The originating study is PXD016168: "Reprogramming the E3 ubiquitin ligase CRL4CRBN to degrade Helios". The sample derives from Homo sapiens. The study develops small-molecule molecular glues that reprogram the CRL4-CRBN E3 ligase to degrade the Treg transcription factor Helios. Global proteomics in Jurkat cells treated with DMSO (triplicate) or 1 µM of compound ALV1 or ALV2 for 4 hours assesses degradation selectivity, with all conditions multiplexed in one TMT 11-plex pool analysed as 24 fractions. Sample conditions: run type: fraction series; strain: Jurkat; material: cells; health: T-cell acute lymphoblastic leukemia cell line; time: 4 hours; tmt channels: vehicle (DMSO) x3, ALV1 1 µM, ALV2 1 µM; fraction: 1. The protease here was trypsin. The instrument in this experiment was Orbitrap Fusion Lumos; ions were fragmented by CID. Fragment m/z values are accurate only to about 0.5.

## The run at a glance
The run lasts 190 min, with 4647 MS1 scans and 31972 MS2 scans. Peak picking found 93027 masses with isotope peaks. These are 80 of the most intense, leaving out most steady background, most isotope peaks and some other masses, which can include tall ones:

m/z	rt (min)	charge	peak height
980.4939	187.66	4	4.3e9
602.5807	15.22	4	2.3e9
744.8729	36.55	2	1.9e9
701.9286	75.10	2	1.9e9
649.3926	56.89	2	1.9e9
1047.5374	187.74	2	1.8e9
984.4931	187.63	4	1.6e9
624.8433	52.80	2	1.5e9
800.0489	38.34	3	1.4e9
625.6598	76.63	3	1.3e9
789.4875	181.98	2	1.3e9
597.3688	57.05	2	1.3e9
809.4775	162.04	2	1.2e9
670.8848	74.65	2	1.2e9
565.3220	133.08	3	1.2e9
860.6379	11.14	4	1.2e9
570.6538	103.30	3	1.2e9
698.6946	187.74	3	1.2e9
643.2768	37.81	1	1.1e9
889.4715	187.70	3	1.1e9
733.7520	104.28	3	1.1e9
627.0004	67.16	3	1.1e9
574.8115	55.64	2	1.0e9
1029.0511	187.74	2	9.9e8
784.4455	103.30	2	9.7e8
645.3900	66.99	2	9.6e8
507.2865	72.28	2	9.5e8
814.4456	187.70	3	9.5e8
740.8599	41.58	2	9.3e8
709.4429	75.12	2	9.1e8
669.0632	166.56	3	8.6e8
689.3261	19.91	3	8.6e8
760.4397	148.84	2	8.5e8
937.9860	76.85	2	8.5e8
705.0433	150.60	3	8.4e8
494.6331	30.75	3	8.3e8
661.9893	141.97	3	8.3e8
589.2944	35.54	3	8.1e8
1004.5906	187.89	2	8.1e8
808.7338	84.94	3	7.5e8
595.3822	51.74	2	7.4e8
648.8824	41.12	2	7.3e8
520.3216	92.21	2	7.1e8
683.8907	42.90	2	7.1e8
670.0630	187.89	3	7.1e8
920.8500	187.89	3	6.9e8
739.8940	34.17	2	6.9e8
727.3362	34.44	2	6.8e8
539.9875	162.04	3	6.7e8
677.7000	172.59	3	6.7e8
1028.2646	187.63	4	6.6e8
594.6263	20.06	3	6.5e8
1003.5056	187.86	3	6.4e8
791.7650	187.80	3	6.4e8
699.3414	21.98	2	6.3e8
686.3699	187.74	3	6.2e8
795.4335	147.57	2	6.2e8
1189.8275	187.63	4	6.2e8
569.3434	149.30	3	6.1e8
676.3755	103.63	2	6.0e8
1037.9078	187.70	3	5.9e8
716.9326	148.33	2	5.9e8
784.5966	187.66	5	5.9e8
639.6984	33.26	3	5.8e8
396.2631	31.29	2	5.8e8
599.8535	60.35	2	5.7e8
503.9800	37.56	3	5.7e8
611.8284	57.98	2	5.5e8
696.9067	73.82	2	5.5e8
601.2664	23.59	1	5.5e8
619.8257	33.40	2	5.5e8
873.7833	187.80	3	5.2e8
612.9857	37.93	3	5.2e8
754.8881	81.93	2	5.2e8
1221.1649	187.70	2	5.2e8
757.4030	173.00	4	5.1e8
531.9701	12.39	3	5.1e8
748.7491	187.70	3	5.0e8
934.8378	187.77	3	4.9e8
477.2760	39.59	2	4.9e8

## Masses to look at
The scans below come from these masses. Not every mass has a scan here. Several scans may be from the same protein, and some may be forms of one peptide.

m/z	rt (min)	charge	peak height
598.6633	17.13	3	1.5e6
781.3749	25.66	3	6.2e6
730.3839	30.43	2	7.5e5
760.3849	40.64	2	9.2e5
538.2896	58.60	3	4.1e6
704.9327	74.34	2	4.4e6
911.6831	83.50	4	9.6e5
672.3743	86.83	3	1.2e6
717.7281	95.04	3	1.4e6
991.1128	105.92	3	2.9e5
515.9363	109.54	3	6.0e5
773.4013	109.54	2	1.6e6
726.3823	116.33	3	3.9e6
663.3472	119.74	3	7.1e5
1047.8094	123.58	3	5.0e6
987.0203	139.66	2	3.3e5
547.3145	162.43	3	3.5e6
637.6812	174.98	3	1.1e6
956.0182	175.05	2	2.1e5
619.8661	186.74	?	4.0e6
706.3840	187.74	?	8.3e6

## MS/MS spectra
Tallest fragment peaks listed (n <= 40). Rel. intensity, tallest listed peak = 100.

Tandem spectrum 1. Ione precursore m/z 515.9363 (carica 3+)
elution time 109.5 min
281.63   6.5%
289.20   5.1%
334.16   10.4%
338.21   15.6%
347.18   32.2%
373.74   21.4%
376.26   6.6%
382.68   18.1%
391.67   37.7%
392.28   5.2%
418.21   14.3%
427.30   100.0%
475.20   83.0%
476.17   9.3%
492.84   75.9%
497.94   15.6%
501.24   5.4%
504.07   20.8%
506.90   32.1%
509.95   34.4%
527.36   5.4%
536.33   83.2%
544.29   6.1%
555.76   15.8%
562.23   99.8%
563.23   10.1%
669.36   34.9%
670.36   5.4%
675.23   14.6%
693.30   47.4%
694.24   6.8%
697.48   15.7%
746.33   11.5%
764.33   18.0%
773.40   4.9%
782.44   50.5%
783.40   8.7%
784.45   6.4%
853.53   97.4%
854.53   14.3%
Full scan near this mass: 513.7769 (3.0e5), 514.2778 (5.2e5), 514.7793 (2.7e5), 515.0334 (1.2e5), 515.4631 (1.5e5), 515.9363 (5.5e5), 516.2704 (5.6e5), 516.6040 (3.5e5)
Candidates:
1. [TMT6plex]-IYYLAMSGENR (0.99)
Fragment annotation: 427.30 -> b5++, 562.23 -> y5, 853.53 -> b5, 536.33 -> b7++, 475.20 -> y4, 492.84 -> b6++, 782.44 -> b4, 693.30 -> y6, 669.36 -> b3, 509.95 -> p-H2O+++, 347.18 -> y6++, 373.74 -> y7-H2O++, 382.68 -> y7++, 764.33 -> y7, 555.76 -> b8-H2O++, 338.21 -> y6-H2O++, 675.23 -> y6-H2O, 854.53 -> b5 13C, 418.21 -> y3, 746.33 -> y7-H2O, 563.23 -> y5 13C, 476.17 -> y4 13C, 783.40 -> b4 13C, 694.24 -> y6 13C, 281.63 -> y5++, 544.29 -> y5-H2O, 670.36 -> b3 13C, 527.36 -> b7-H2O++, 289.20 -> y2

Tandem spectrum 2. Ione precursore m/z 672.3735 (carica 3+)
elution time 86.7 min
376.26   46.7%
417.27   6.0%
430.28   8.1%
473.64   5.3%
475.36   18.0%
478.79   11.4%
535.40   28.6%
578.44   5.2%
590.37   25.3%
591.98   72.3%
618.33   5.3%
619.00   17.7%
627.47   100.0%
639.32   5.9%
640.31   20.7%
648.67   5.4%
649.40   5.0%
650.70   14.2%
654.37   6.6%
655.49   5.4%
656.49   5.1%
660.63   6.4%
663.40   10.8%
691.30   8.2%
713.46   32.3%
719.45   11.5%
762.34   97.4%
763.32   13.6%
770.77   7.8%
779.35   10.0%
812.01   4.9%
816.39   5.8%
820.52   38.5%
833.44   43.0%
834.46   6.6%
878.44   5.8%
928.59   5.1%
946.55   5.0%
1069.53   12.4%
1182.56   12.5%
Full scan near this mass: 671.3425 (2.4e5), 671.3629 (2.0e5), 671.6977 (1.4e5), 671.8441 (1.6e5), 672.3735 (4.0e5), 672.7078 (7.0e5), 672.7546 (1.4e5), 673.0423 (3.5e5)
Candidates:
1. [TMT6plex]-SASSEAPPLINEDVK[TMT6plex] (0.99)
Fragment annotation: 627.47 -> y9++, 762.34 -> b6, 591.98 -> b10++, 376.26 -> y1, 833.44 -> y5, 820.52 -> b14++, 713.46 -> b12++, 535.40 -> b9++, 590.37 -> y3, 640.31 -> b11-H2O++ or b11-NH3++, 475.36 -> y2, 763.32 -> b6 13C, 1182.56 -> b10, 1069.53 -> b9, 719.45 -> y4, 478.79 -> b8++, 691.30 -> b5, 430.28 -> b7++, 834.46 -> y5 13C, 417.27 -> y5++, 816.39 -> y5-NH3, 618.33 -> y9-H2O++, 928.59 -> y6-H2O, 946.55 -> y6

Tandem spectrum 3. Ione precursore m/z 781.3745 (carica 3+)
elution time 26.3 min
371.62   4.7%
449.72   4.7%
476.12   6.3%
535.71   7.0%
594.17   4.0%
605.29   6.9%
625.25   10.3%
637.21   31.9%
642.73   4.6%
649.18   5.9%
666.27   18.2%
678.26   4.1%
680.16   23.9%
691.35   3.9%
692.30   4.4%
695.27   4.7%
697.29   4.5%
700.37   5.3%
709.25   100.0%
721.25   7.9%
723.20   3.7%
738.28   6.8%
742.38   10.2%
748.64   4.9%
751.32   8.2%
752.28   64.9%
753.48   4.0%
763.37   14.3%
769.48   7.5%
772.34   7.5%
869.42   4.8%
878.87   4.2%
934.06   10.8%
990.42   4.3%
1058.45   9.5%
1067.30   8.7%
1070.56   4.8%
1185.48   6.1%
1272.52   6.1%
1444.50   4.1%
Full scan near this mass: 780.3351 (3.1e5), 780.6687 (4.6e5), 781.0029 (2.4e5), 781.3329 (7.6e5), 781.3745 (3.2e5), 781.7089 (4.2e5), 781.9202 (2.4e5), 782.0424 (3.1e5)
Candidates:
1. [TMT6plex]-AVADNNEDVDGDGVHEITSR (0.99)
Fragment annotation: 637.21 -> b10++, 934.06 -> b16++, 742.38 -> y6, 1058.45 -> b8, 751.32 -> b13++, 535.71 -> y10++, 605.29 -> y5, 476.12 -> y4, 1185.48 -> y11, 1272.52 -> b10, 1070.56 -> y10, 869.42 -> b15++, 371.62 -> y6++, 449.72 -> y8++, 642.73 -> y12++, 990.42 -> b17++, 878.87 -> y16++, 1444.50 -> b12, 691.35 -> y13-H2O++

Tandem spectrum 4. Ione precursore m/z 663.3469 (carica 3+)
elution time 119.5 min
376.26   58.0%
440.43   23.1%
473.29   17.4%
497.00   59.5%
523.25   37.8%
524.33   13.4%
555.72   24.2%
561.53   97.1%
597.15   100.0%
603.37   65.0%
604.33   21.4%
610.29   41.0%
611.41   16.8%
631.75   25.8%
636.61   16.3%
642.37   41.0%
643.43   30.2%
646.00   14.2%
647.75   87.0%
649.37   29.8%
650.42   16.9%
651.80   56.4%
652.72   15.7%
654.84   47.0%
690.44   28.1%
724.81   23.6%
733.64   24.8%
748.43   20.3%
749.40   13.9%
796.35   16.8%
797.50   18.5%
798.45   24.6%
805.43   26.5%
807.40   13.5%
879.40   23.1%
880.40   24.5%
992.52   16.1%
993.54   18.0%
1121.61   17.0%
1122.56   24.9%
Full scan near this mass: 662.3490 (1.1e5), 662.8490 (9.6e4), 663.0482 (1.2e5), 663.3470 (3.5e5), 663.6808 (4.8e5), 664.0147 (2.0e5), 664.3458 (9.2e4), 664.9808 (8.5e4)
Candidates:
1. [TMT6plex]-YNLQMLEAEGSM[Oxidation]K[TMT6plex] (0.99)
Fragment annotation: 597.15 -> b8++, 561.53 -> b7++, 497.00 -> b6++, 376.26 -> y1, 610.29 -> y3, 523.25 -> y2, 649.37 -> y4-H2O, 733.64 -> b11++, 798.45 -> y12++, 555.72 -> y8++, 879.40 -> b5, 748.43 -> b4, 1121.61 -> b7, 611.41 -> y3 13C, 796.35 -> y5, 992.52 -> b6, 524.33 -> y2 13C

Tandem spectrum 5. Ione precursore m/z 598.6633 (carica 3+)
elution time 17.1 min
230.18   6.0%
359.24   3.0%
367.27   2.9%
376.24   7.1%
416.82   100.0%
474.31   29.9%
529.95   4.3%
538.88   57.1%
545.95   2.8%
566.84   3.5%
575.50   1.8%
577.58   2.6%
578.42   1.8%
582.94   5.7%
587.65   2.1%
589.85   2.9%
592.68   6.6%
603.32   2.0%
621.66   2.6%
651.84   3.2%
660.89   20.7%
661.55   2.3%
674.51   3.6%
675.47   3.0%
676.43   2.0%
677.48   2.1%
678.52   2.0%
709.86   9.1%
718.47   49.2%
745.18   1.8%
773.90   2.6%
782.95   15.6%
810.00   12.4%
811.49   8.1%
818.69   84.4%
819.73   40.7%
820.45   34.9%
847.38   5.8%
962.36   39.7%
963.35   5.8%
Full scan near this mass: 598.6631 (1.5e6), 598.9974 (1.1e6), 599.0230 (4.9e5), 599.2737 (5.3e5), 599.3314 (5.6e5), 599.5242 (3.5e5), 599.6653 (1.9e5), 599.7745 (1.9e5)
Candidates:
1. [TMT6plex]-EDEDEDVK[TMT6plex]K[TMT6plex] (0.99)
Fragment annotation: 416.82 -> y3++, 538.88 -> y5++, 718.47 -> y8++, 962.36 -> b6, 474.31 -> b2 or y4++, 660.89 -> y7++, 376.24 -> y1, 963.35 -> b6 13C, 847.38 -> b5, 529.95 -> y5-H2O++, 367.27 -> y2++, 603.32 -> b3

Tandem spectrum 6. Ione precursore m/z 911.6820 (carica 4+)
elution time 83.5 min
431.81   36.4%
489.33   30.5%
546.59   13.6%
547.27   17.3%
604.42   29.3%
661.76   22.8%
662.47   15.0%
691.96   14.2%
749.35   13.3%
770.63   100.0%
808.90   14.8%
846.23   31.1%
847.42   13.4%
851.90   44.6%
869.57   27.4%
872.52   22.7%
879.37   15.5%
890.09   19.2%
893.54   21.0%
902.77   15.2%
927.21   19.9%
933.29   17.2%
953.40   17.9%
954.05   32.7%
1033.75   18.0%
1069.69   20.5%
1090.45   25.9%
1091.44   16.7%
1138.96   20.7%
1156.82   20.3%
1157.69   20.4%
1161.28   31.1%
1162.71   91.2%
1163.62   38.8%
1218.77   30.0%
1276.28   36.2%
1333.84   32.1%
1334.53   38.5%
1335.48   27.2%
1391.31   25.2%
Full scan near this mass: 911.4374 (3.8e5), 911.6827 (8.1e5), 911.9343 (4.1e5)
Candidates:
1. [TMT6plex]-WEGEDEDEDVK[TMT6plex]DNWDDDDDEK[TMT6plex]K[TMT6plex] picked at isotope +1 (0.99)
Fragment annotation: 770.63 -> y13+++, 851.90 -> y15+++, 1334.53 -> b9 or y16++, 431.81 -> y3++, 1276.28 -> b17++, 1333.84 -> b18++, 846.23 -> b5, 1161.28 -> b15++, 489.33 -> y4++, 1218.77 -> b16++, 604.42 -> y6++, 869.57 -> y10++, 1090.45 -> b7, 1391.31 -> b19++, 661.76 -> y7++, 927.21 -> y11++, 1033.75 -> y20+++, 953.40 -> b12++, 933.29 -> y17+++, 1091.44 -> b7 13C, 808.90 -> y14+++, 847.42 -> b5 13C

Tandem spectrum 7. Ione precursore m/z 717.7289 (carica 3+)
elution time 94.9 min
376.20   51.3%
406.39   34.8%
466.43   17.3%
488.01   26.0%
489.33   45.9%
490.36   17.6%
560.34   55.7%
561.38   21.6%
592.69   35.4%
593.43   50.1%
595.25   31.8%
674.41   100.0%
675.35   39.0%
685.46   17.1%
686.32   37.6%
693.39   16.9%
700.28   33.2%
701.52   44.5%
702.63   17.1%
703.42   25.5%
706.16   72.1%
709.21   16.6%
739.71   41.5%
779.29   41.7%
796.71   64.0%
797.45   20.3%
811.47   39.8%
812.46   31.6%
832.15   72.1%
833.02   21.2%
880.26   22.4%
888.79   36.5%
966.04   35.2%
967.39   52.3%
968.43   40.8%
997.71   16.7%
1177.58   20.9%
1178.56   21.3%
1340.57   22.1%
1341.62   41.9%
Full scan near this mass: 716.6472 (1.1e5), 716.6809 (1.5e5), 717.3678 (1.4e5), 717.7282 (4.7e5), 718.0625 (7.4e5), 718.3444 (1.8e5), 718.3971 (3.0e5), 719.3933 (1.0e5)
Candidates:
1. [TMT6plex]-YAMPSSTPLYHNAIK[TMT6plex] (0.99)
Fragment annotation: 674.41 -> y4, 832.15 -> b13++, 796.71 -> b12++, 560.34 -> y3, 967.39 -> b7, 376.20 -> y1, 489.33 -> y2, 779.29 -> b5 or y12++, 739.71 -> b11++, 968.43 -> b7 13C, 811.47 -> y5, 675.35 -> y4 13C, 888.79 -> b14++, 592.69 -> y8++, 406.39 -> y5++, 595.25 -> b3, 488.01 -> y6++, 880.26 -> y14++, 1340.57 -> b10, 561.38 -> y3 13C, 1177.58 -> b9, 490.36 -> y2 13C

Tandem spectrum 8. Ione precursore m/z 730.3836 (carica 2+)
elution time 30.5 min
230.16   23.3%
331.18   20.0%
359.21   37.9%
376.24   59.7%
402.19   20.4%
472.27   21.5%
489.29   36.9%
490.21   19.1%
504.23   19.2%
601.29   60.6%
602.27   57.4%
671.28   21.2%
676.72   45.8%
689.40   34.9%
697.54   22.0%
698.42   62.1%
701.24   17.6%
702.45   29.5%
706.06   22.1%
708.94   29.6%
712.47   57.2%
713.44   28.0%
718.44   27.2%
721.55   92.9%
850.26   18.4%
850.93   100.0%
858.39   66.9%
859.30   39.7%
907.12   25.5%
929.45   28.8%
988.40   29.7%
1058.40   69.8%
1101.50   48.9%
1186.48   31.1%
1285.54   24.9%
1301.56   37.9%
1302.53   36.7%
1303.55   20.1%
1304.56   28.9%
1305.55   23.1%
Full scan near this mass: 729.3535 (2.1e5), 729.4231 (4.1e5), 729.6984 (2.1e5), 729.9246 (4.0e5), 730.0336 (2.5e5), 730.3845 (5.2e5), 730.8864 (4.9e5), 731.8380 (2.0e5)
Candidates:
1. [TMT6plex]-ELEQEAEQVR (0.99)
Fragment annotation: 721.55 -> p-H2O++, 1058.40 -> b7, 858.39 -> b5, 601.29 -> b3, 602.27 -> y5, 1101.50 -> y9, 359.21 -> b1, 1186.48 -> b8, 988.40 -> y8, 929.45 -> b6, 1285.54 -> b9, 472.27 -> b2, 402.19 -> y3, 331.18 -> a1

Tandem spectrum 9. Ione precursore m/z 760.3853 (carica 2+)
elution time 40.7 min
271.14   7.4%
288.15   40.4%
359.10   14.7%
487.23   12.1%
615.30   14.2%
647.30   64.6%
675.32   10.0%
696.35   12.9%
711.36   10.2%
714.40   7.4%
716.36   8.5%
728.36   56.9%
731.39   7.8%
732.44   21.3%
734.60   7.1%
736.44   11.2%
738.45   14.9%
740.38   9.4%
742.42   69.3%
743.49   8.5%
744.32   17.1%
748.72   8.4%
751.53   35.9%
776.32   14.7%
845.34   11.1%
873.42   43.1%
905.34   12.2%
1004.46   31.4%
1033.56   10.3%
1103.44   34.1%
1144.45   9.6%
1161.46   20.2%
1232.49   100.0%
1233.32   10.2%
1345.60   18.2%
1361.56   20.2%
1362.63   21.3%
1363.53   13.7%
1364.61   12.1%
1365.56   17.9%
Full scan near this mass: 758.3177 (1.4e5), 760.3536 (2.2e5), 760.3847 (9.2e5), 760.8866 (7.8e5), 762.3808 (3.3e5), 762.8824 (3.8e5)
Candidates:
1. [TMT6plex]-EQQEEMVELR (0.99)
Fragment annotation: 1232.49 -> b8, 647.30 -> y5, 873.42 -> b5, 288.15 -> y2, 751.53 -> p-H2O++, 1103.44 -> b7, 1004.46 -> b6, 1161.46 -> y9, 1345.60 -> b9, 744.32 -> b4, 359.10 -> b1, 776.32 -> y6, 615.30 -> b3, 905.34 -> y7, 487.23 -> b2, 845.34 -> a5, 1033.56 -> y8, 1233.32 -> b8 13C, 1144.45 -> y9-NH3, 716.36 -> a4, 271.14 -> y2-NH3

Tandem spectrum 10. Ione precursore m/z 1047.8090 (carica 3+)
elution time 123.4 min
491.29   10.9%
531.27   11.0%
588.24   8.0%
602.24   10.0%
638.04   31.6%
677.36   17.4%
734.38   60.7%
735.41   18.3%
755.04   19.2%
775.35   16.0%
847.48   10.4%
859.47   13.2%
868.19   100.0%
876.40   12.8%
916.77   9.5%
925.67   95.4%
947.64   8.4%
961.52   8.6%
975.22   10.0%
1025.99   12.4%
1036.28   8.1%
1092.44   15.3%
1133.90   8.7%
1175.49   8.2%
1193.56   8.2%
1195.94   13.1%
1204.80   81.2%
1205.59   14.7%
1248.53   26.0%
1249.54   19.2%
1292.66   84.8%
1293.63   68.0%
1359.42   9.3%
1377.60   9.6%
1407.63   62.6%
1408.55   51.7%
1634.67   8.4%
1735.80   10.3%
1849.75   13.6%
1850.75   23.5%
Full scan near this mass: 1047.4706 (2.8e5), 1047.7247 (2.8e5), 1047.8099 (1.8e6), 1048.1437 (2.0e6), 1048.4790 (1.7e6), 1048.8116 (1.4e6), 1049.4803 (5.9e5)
Candidates:
1. [TMT6plex]-GEDPFTSETVDPEMEGDDNLGGEDK[TMT6plex] (0.99)
Fragment annotation: 868.19 -> y14++, 925.67 -> y15++, 1292.66 -> b10, 1204.80 -> b20++, 1293.63 -> b10 13C, 1407.63 -> b11, 734.38 -> y5, 1408.55 -> b11 13C, 1248.53 -> y10, 755.04 -> y12++, 1249.54 -> y10 13C, 735.41 -> y5 13C, 677.36 -> y4, 775.35 -> b5, 1092.44 -> b8, 1849.75 -> y15, 876.40 -> b6, 531.27 -> b3, 491.29 -> y2, 847.48 -> y6, 975.22 -> y16++, 602.24 -> y3-H2O, 1377.60 -> y11, 1133.90 -> y19++, 961.52 -> y7, 947.64 -> b15++, 1193.56 -> b9

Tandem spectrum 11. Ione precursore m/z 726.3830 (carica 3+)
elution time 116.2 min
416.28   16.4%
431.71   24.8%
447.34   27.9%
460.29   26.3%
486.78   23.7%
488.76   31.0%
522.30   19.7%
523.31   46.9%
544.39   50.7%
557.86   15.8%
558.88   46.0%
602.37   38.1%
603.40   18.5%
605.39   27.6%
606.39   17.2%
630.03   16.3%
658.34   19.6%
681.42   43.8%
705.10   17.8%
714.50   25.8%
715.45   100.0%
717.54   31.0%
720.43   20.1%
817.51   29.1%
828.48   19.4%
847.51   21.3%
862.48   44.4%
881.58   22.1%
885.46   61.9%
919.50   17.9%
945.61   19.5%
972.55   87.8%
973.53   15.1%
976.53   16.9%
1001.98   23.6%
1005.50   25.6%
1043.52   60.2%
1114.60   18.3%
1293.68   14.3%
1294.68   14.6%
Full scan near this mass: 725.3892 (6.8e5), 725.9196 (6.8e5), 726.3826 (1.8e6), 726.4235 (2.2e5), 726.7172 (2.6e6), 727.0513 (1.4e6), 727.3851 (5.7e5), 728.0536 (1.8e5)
Candidates:
1. [TMT6plex]-DVSALFGGSAASGFHQQLR (0.99)
Fragment annotation: 715.45 -> b5, 972.55 -> y8, 885.46 -> y7, 1043.52 -> y9, 544.39 -> y4, 523.31 -> b9-H2O++, 558.88 -> b10-H2O++, 862.48 -> b6, 681.42 -> y5, 602.37 -> b4, 817.51 -> b15++, 460.29 -> b7++, 486.78 -> y8++, 1001.98 -> b18++, 881.58 -> b16++, 720.43 -> p-H2O+++, 522.30 -> y9++, 658.34 -> y13++, 945.61 -> b17++, 828.48 -> y6, 1114.60 -> y10, 919.50 -> b7, 976.53 -> b8, 416.28 -> y3, 630.03 -> y12++, 557.86 -> y10++, 973.53 -> y8 13C

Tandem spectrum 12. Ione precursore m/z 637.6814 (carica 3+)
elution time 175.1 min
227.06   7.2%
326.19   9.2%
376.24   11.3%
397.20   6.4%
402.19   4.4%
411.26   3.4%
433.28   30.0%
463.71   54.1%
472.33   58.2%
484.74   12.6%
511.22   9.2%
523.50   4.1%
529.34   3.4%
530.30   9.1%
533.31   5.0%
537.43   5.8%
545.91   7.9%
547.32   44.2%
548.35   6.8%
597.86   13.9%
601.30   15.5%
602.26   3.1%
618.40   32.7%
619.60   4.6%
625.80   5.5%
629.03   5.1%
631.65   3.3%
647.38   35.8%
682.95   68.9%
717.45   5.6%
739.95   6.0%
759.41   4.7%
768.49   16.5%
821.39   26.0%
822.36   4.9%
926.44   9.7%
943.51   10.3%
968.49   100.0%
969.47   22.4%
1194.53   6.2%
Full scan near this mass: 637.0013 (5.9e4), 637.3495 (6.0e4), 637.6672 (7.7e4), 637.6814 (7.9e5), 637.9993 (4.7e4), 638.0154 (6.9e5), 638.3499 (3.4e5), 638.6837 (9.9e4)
Candidates:
1. [TMT6plex]-DFESLFPEVANGK[TMT6plex] (0.99)
Fragment annotation: 968.49 -> b6, 682.95 -> b10++, 472.33 -> y7++, 547.32 -> y3, 647.38 -> b9++, 618.40 -> y4, 433.28 -> y2, 821.39 -> b5, 969.47 -> b6 13C, 768.49 -> b12++, 601.30 -> y4-NH3, 597.86 -> b8++, 484.74 -> b6++, 376.24 -> y1, 943.51 -> y7, 926.44 -> y7-NH3, 530.30 -> y3-NH3, 545.91 -> y8++, 548.35 -> y3 13C, 1194.53 -> b8, 739.95 -> b11++, 717.45 -> y5, 533.31 -> b7++, 822.36 -> b5 13C, 759.41 -> b12-H2O++, 411.26 -> b5++, 529.34 -> y3-H2O, 631.65 -> p-H2O+++

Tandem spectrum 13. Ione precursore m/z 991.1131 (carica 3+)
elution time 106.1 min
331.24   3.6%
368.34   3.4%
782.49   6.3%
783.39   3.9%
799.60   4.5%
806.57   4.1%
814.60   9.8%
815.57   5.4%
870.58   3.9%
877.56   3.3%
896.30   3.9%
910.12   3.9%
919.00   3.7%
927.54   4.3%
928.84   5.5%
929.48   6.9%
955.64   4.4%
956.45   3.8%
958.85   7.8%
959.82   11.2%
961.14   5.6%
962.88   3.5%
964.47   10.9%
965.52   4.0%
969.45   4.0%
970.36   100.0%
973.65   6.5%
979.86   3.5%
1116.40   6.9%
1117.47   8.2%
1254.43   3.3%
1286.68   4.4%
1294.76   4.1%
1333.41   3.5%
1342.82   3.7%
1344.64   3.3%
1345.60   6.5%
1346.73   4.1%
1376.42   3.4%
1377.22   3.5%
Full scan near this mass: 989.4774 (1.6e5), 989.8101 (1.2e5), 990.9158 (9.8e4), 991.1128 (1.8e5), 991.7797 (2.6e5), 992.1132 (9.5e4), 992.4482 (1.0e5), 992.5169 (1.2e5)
Candidates:
1. [TMT6plex]-GDVAGGLAMDIDNC[Carbamidomethyl]SVM[Oxidation]AVDC[Carbamidomethyl]EDRR (0.90)
Fragment annotation: 814.60 -> y13++, 973.65 -> a9, 799.60 -> b7, 870.58 -> b8, 331.24 -> y2, 368.34 -> y5++, 1344.64 -> b12

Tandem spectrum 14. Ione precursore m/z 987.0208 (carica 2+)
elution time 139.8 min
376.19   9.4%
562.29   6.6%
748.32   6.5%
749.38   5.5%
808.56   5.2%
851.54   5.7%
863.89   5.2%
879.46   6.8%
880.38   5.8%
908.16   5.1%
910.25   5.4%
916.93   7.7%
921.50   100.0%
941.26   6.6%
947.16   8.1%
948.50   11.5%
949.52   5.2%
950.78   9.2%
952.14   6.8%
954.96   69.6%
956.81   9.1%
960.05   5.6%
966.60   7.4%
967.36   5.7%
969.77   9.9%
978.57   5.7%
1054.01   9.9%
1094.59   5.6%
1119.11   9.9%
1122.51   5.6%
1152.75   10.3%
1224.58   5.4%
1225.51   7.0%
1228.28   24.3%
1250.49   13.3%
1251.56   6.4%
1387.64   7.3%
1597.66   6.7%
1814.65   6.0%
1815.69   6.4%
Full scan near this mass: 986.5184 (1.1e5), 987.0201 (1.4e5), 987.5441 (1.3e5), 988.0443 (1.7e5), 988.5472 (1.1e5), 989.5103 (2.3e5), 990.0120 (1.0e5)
Candidates:
1. [TMT6plex]-YNLQMLEAEGSMK[TMT6plex] picked at isotope +1 (0.50)
Fragment annotation: 376.19 -> y1, 879.46 -> b5, 748.32 -> b4, 1224.58 -> y9

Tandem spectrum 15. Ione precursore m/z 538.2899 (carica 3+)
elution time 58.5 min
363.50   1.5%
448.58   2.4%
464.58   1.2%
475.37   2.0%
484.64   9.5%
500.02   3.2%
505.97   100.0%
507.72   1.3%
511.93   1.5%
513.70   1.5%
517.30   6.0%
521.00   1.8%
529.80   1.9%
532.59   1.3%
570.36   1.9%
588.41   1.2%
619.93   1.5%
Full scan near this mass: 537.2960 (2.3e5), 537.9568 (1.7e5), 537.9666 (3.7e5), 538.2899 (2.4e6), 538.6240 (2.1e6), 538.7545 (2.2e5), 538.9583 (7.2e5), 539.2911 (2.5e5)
Candidates: unidentified

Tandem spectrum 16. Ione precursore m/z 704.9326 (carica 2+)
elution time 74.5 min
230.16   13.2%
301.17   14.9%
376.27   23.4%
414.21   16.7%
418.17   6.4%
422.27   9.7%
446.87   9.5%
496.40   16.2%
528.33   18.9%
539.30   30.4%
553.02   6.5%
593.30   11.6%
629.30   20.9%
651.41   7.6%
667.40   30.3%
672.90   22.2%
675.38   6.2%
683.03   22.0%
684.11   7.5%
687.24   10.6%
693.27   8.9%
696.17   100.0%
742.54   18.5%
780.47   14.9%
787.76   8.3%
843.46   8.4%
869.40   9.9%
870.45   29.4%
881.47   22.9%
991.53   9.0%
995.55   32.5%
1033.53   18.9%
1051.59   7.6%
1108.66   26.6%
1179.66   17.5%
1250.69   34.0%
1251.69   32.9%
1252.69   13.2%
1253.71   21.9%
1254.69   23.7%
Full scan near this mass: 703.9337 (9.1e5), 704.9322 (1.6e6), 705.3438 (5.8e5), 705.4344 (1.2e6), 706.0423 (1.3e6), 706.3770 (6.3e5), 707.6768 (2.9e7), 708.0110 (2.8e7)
Candidates:
1. [TMT6plex]-ALNTLQYK[TMT6plex] (0.99)
Fragment annotation: 696.17 -> p-H2O++, 995.55 -> y6, 539.30 -> y2, 667.40 -> y3, 870.45 -> b6, 1108.66 -> y7, 376.27 -> y1, 881.47 -> y5, 629.30 -> b4, 528.33 -> b3, 1033.53 -> b7, 742.54 -> b5, 414.21 -> b2, 301.17 -> b1, 780.47 -> y4

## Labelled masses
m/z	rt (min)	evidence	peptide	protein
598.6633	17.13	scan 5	[TMT6plex]-EDEDEDVK[TMT6plex]K[TMT6plex]	AKAP8
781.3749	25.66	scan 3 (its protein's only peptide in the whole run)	[TMT6plex]-AVADNNEDVDGDGVHEITSR	AHI1 (rests on one peptide)
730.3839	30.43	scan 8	[TMT6plex]-ELEQEAEQVR	KIF7
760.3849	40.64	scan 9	[TMT6plex]-EQQEEMVELR	KIF7
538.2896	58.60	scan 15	unlabelled	-
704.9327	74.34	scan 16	[TMT6plex]-ALNTLQYK[TMT6plex]	APPL1
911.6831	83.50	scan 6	[TMT6plex]-WEGEDEDEDVK[TMT6plex]DNWDDDDDEK[TMT6plex]K[TMT6plex] picked at isotope +1	EIF3J
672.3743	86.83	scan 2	[TMT6plex]-SASSEAPPLINEDVK[TMT6plex]	RPN1
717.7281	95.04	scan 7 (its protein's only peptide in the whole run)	[TMT6plex]-YAMPSSTPLYHNAIK[TMT6plex]	BCL9L (rests on one peptide)
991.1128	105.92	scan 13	[TMT6plex]-GDVAGGLAMDIDNC[Carbamidomethyl]SVM[Oxidation]AVDC[Carbamidomethyl]EDRR	APPL1
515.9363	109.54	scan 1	[TMT6plex]-IYYLAMSGENR	DPP8
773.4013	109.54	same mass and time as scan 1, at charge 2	[TMT6plex]-IYYLAMSGENR	DPP8
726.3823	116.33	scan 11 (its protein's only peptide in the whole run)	[TMT6plex]-DVSALFGGSAASGFHQQLR	KAT6A (rests on one peptide)
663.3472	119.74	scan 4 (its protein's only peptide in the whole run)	[TMT6plex]-YNLQMLEAEGSM[Oxidation]K[TMT6plex]	FLAD1 (rests on one peptide)
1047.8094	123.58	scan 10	[TMT6plex]-GEDPFTSETVDPEMEGDDNLGGEDK[TMT6plex]	AKAP8
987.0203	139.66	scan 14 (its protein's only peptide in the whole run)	[TMT6plex]-YNLQMLEAEGSMK[TMT6plex] picked at isotope +1 (only a guess)	FLAD1, if the peptide is right (rests on one peptide)
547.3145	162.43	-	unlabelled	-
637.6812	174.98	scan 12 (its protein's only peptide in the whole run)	[TMT6plex]-DFESLFPEVANGK[TMT6plex]	MMADHC (rests on one peptide)
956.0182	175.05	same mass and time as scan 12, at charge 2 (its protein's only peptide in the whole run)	[TMT6plex]-DFESLFPEVANGK[TMT6plex]	MMADHC (rests on one peptide)
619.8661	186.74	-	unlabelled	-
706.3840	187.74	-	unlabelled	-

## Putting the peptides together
- Scans 5 and 10: 2 peptides of A-kinase anchor protein 8 (AKAP8, O43823). These scans cover residues 361-369 and 542-566 of its 692 residues.
- Scans 8 and 9: 2 peptides of Kinesin-like protein KIF7 (KIF7, Q2M1P5). These scans cover residues 526-535 and 747-756 of its 1343 residues.
- Scans 13 and 16: 2 peptides of DCC-interacting protein 13-alpha (APPL1, Q9UKG1). These scans cover residues 184-191 and 315-339 of its 709 residues.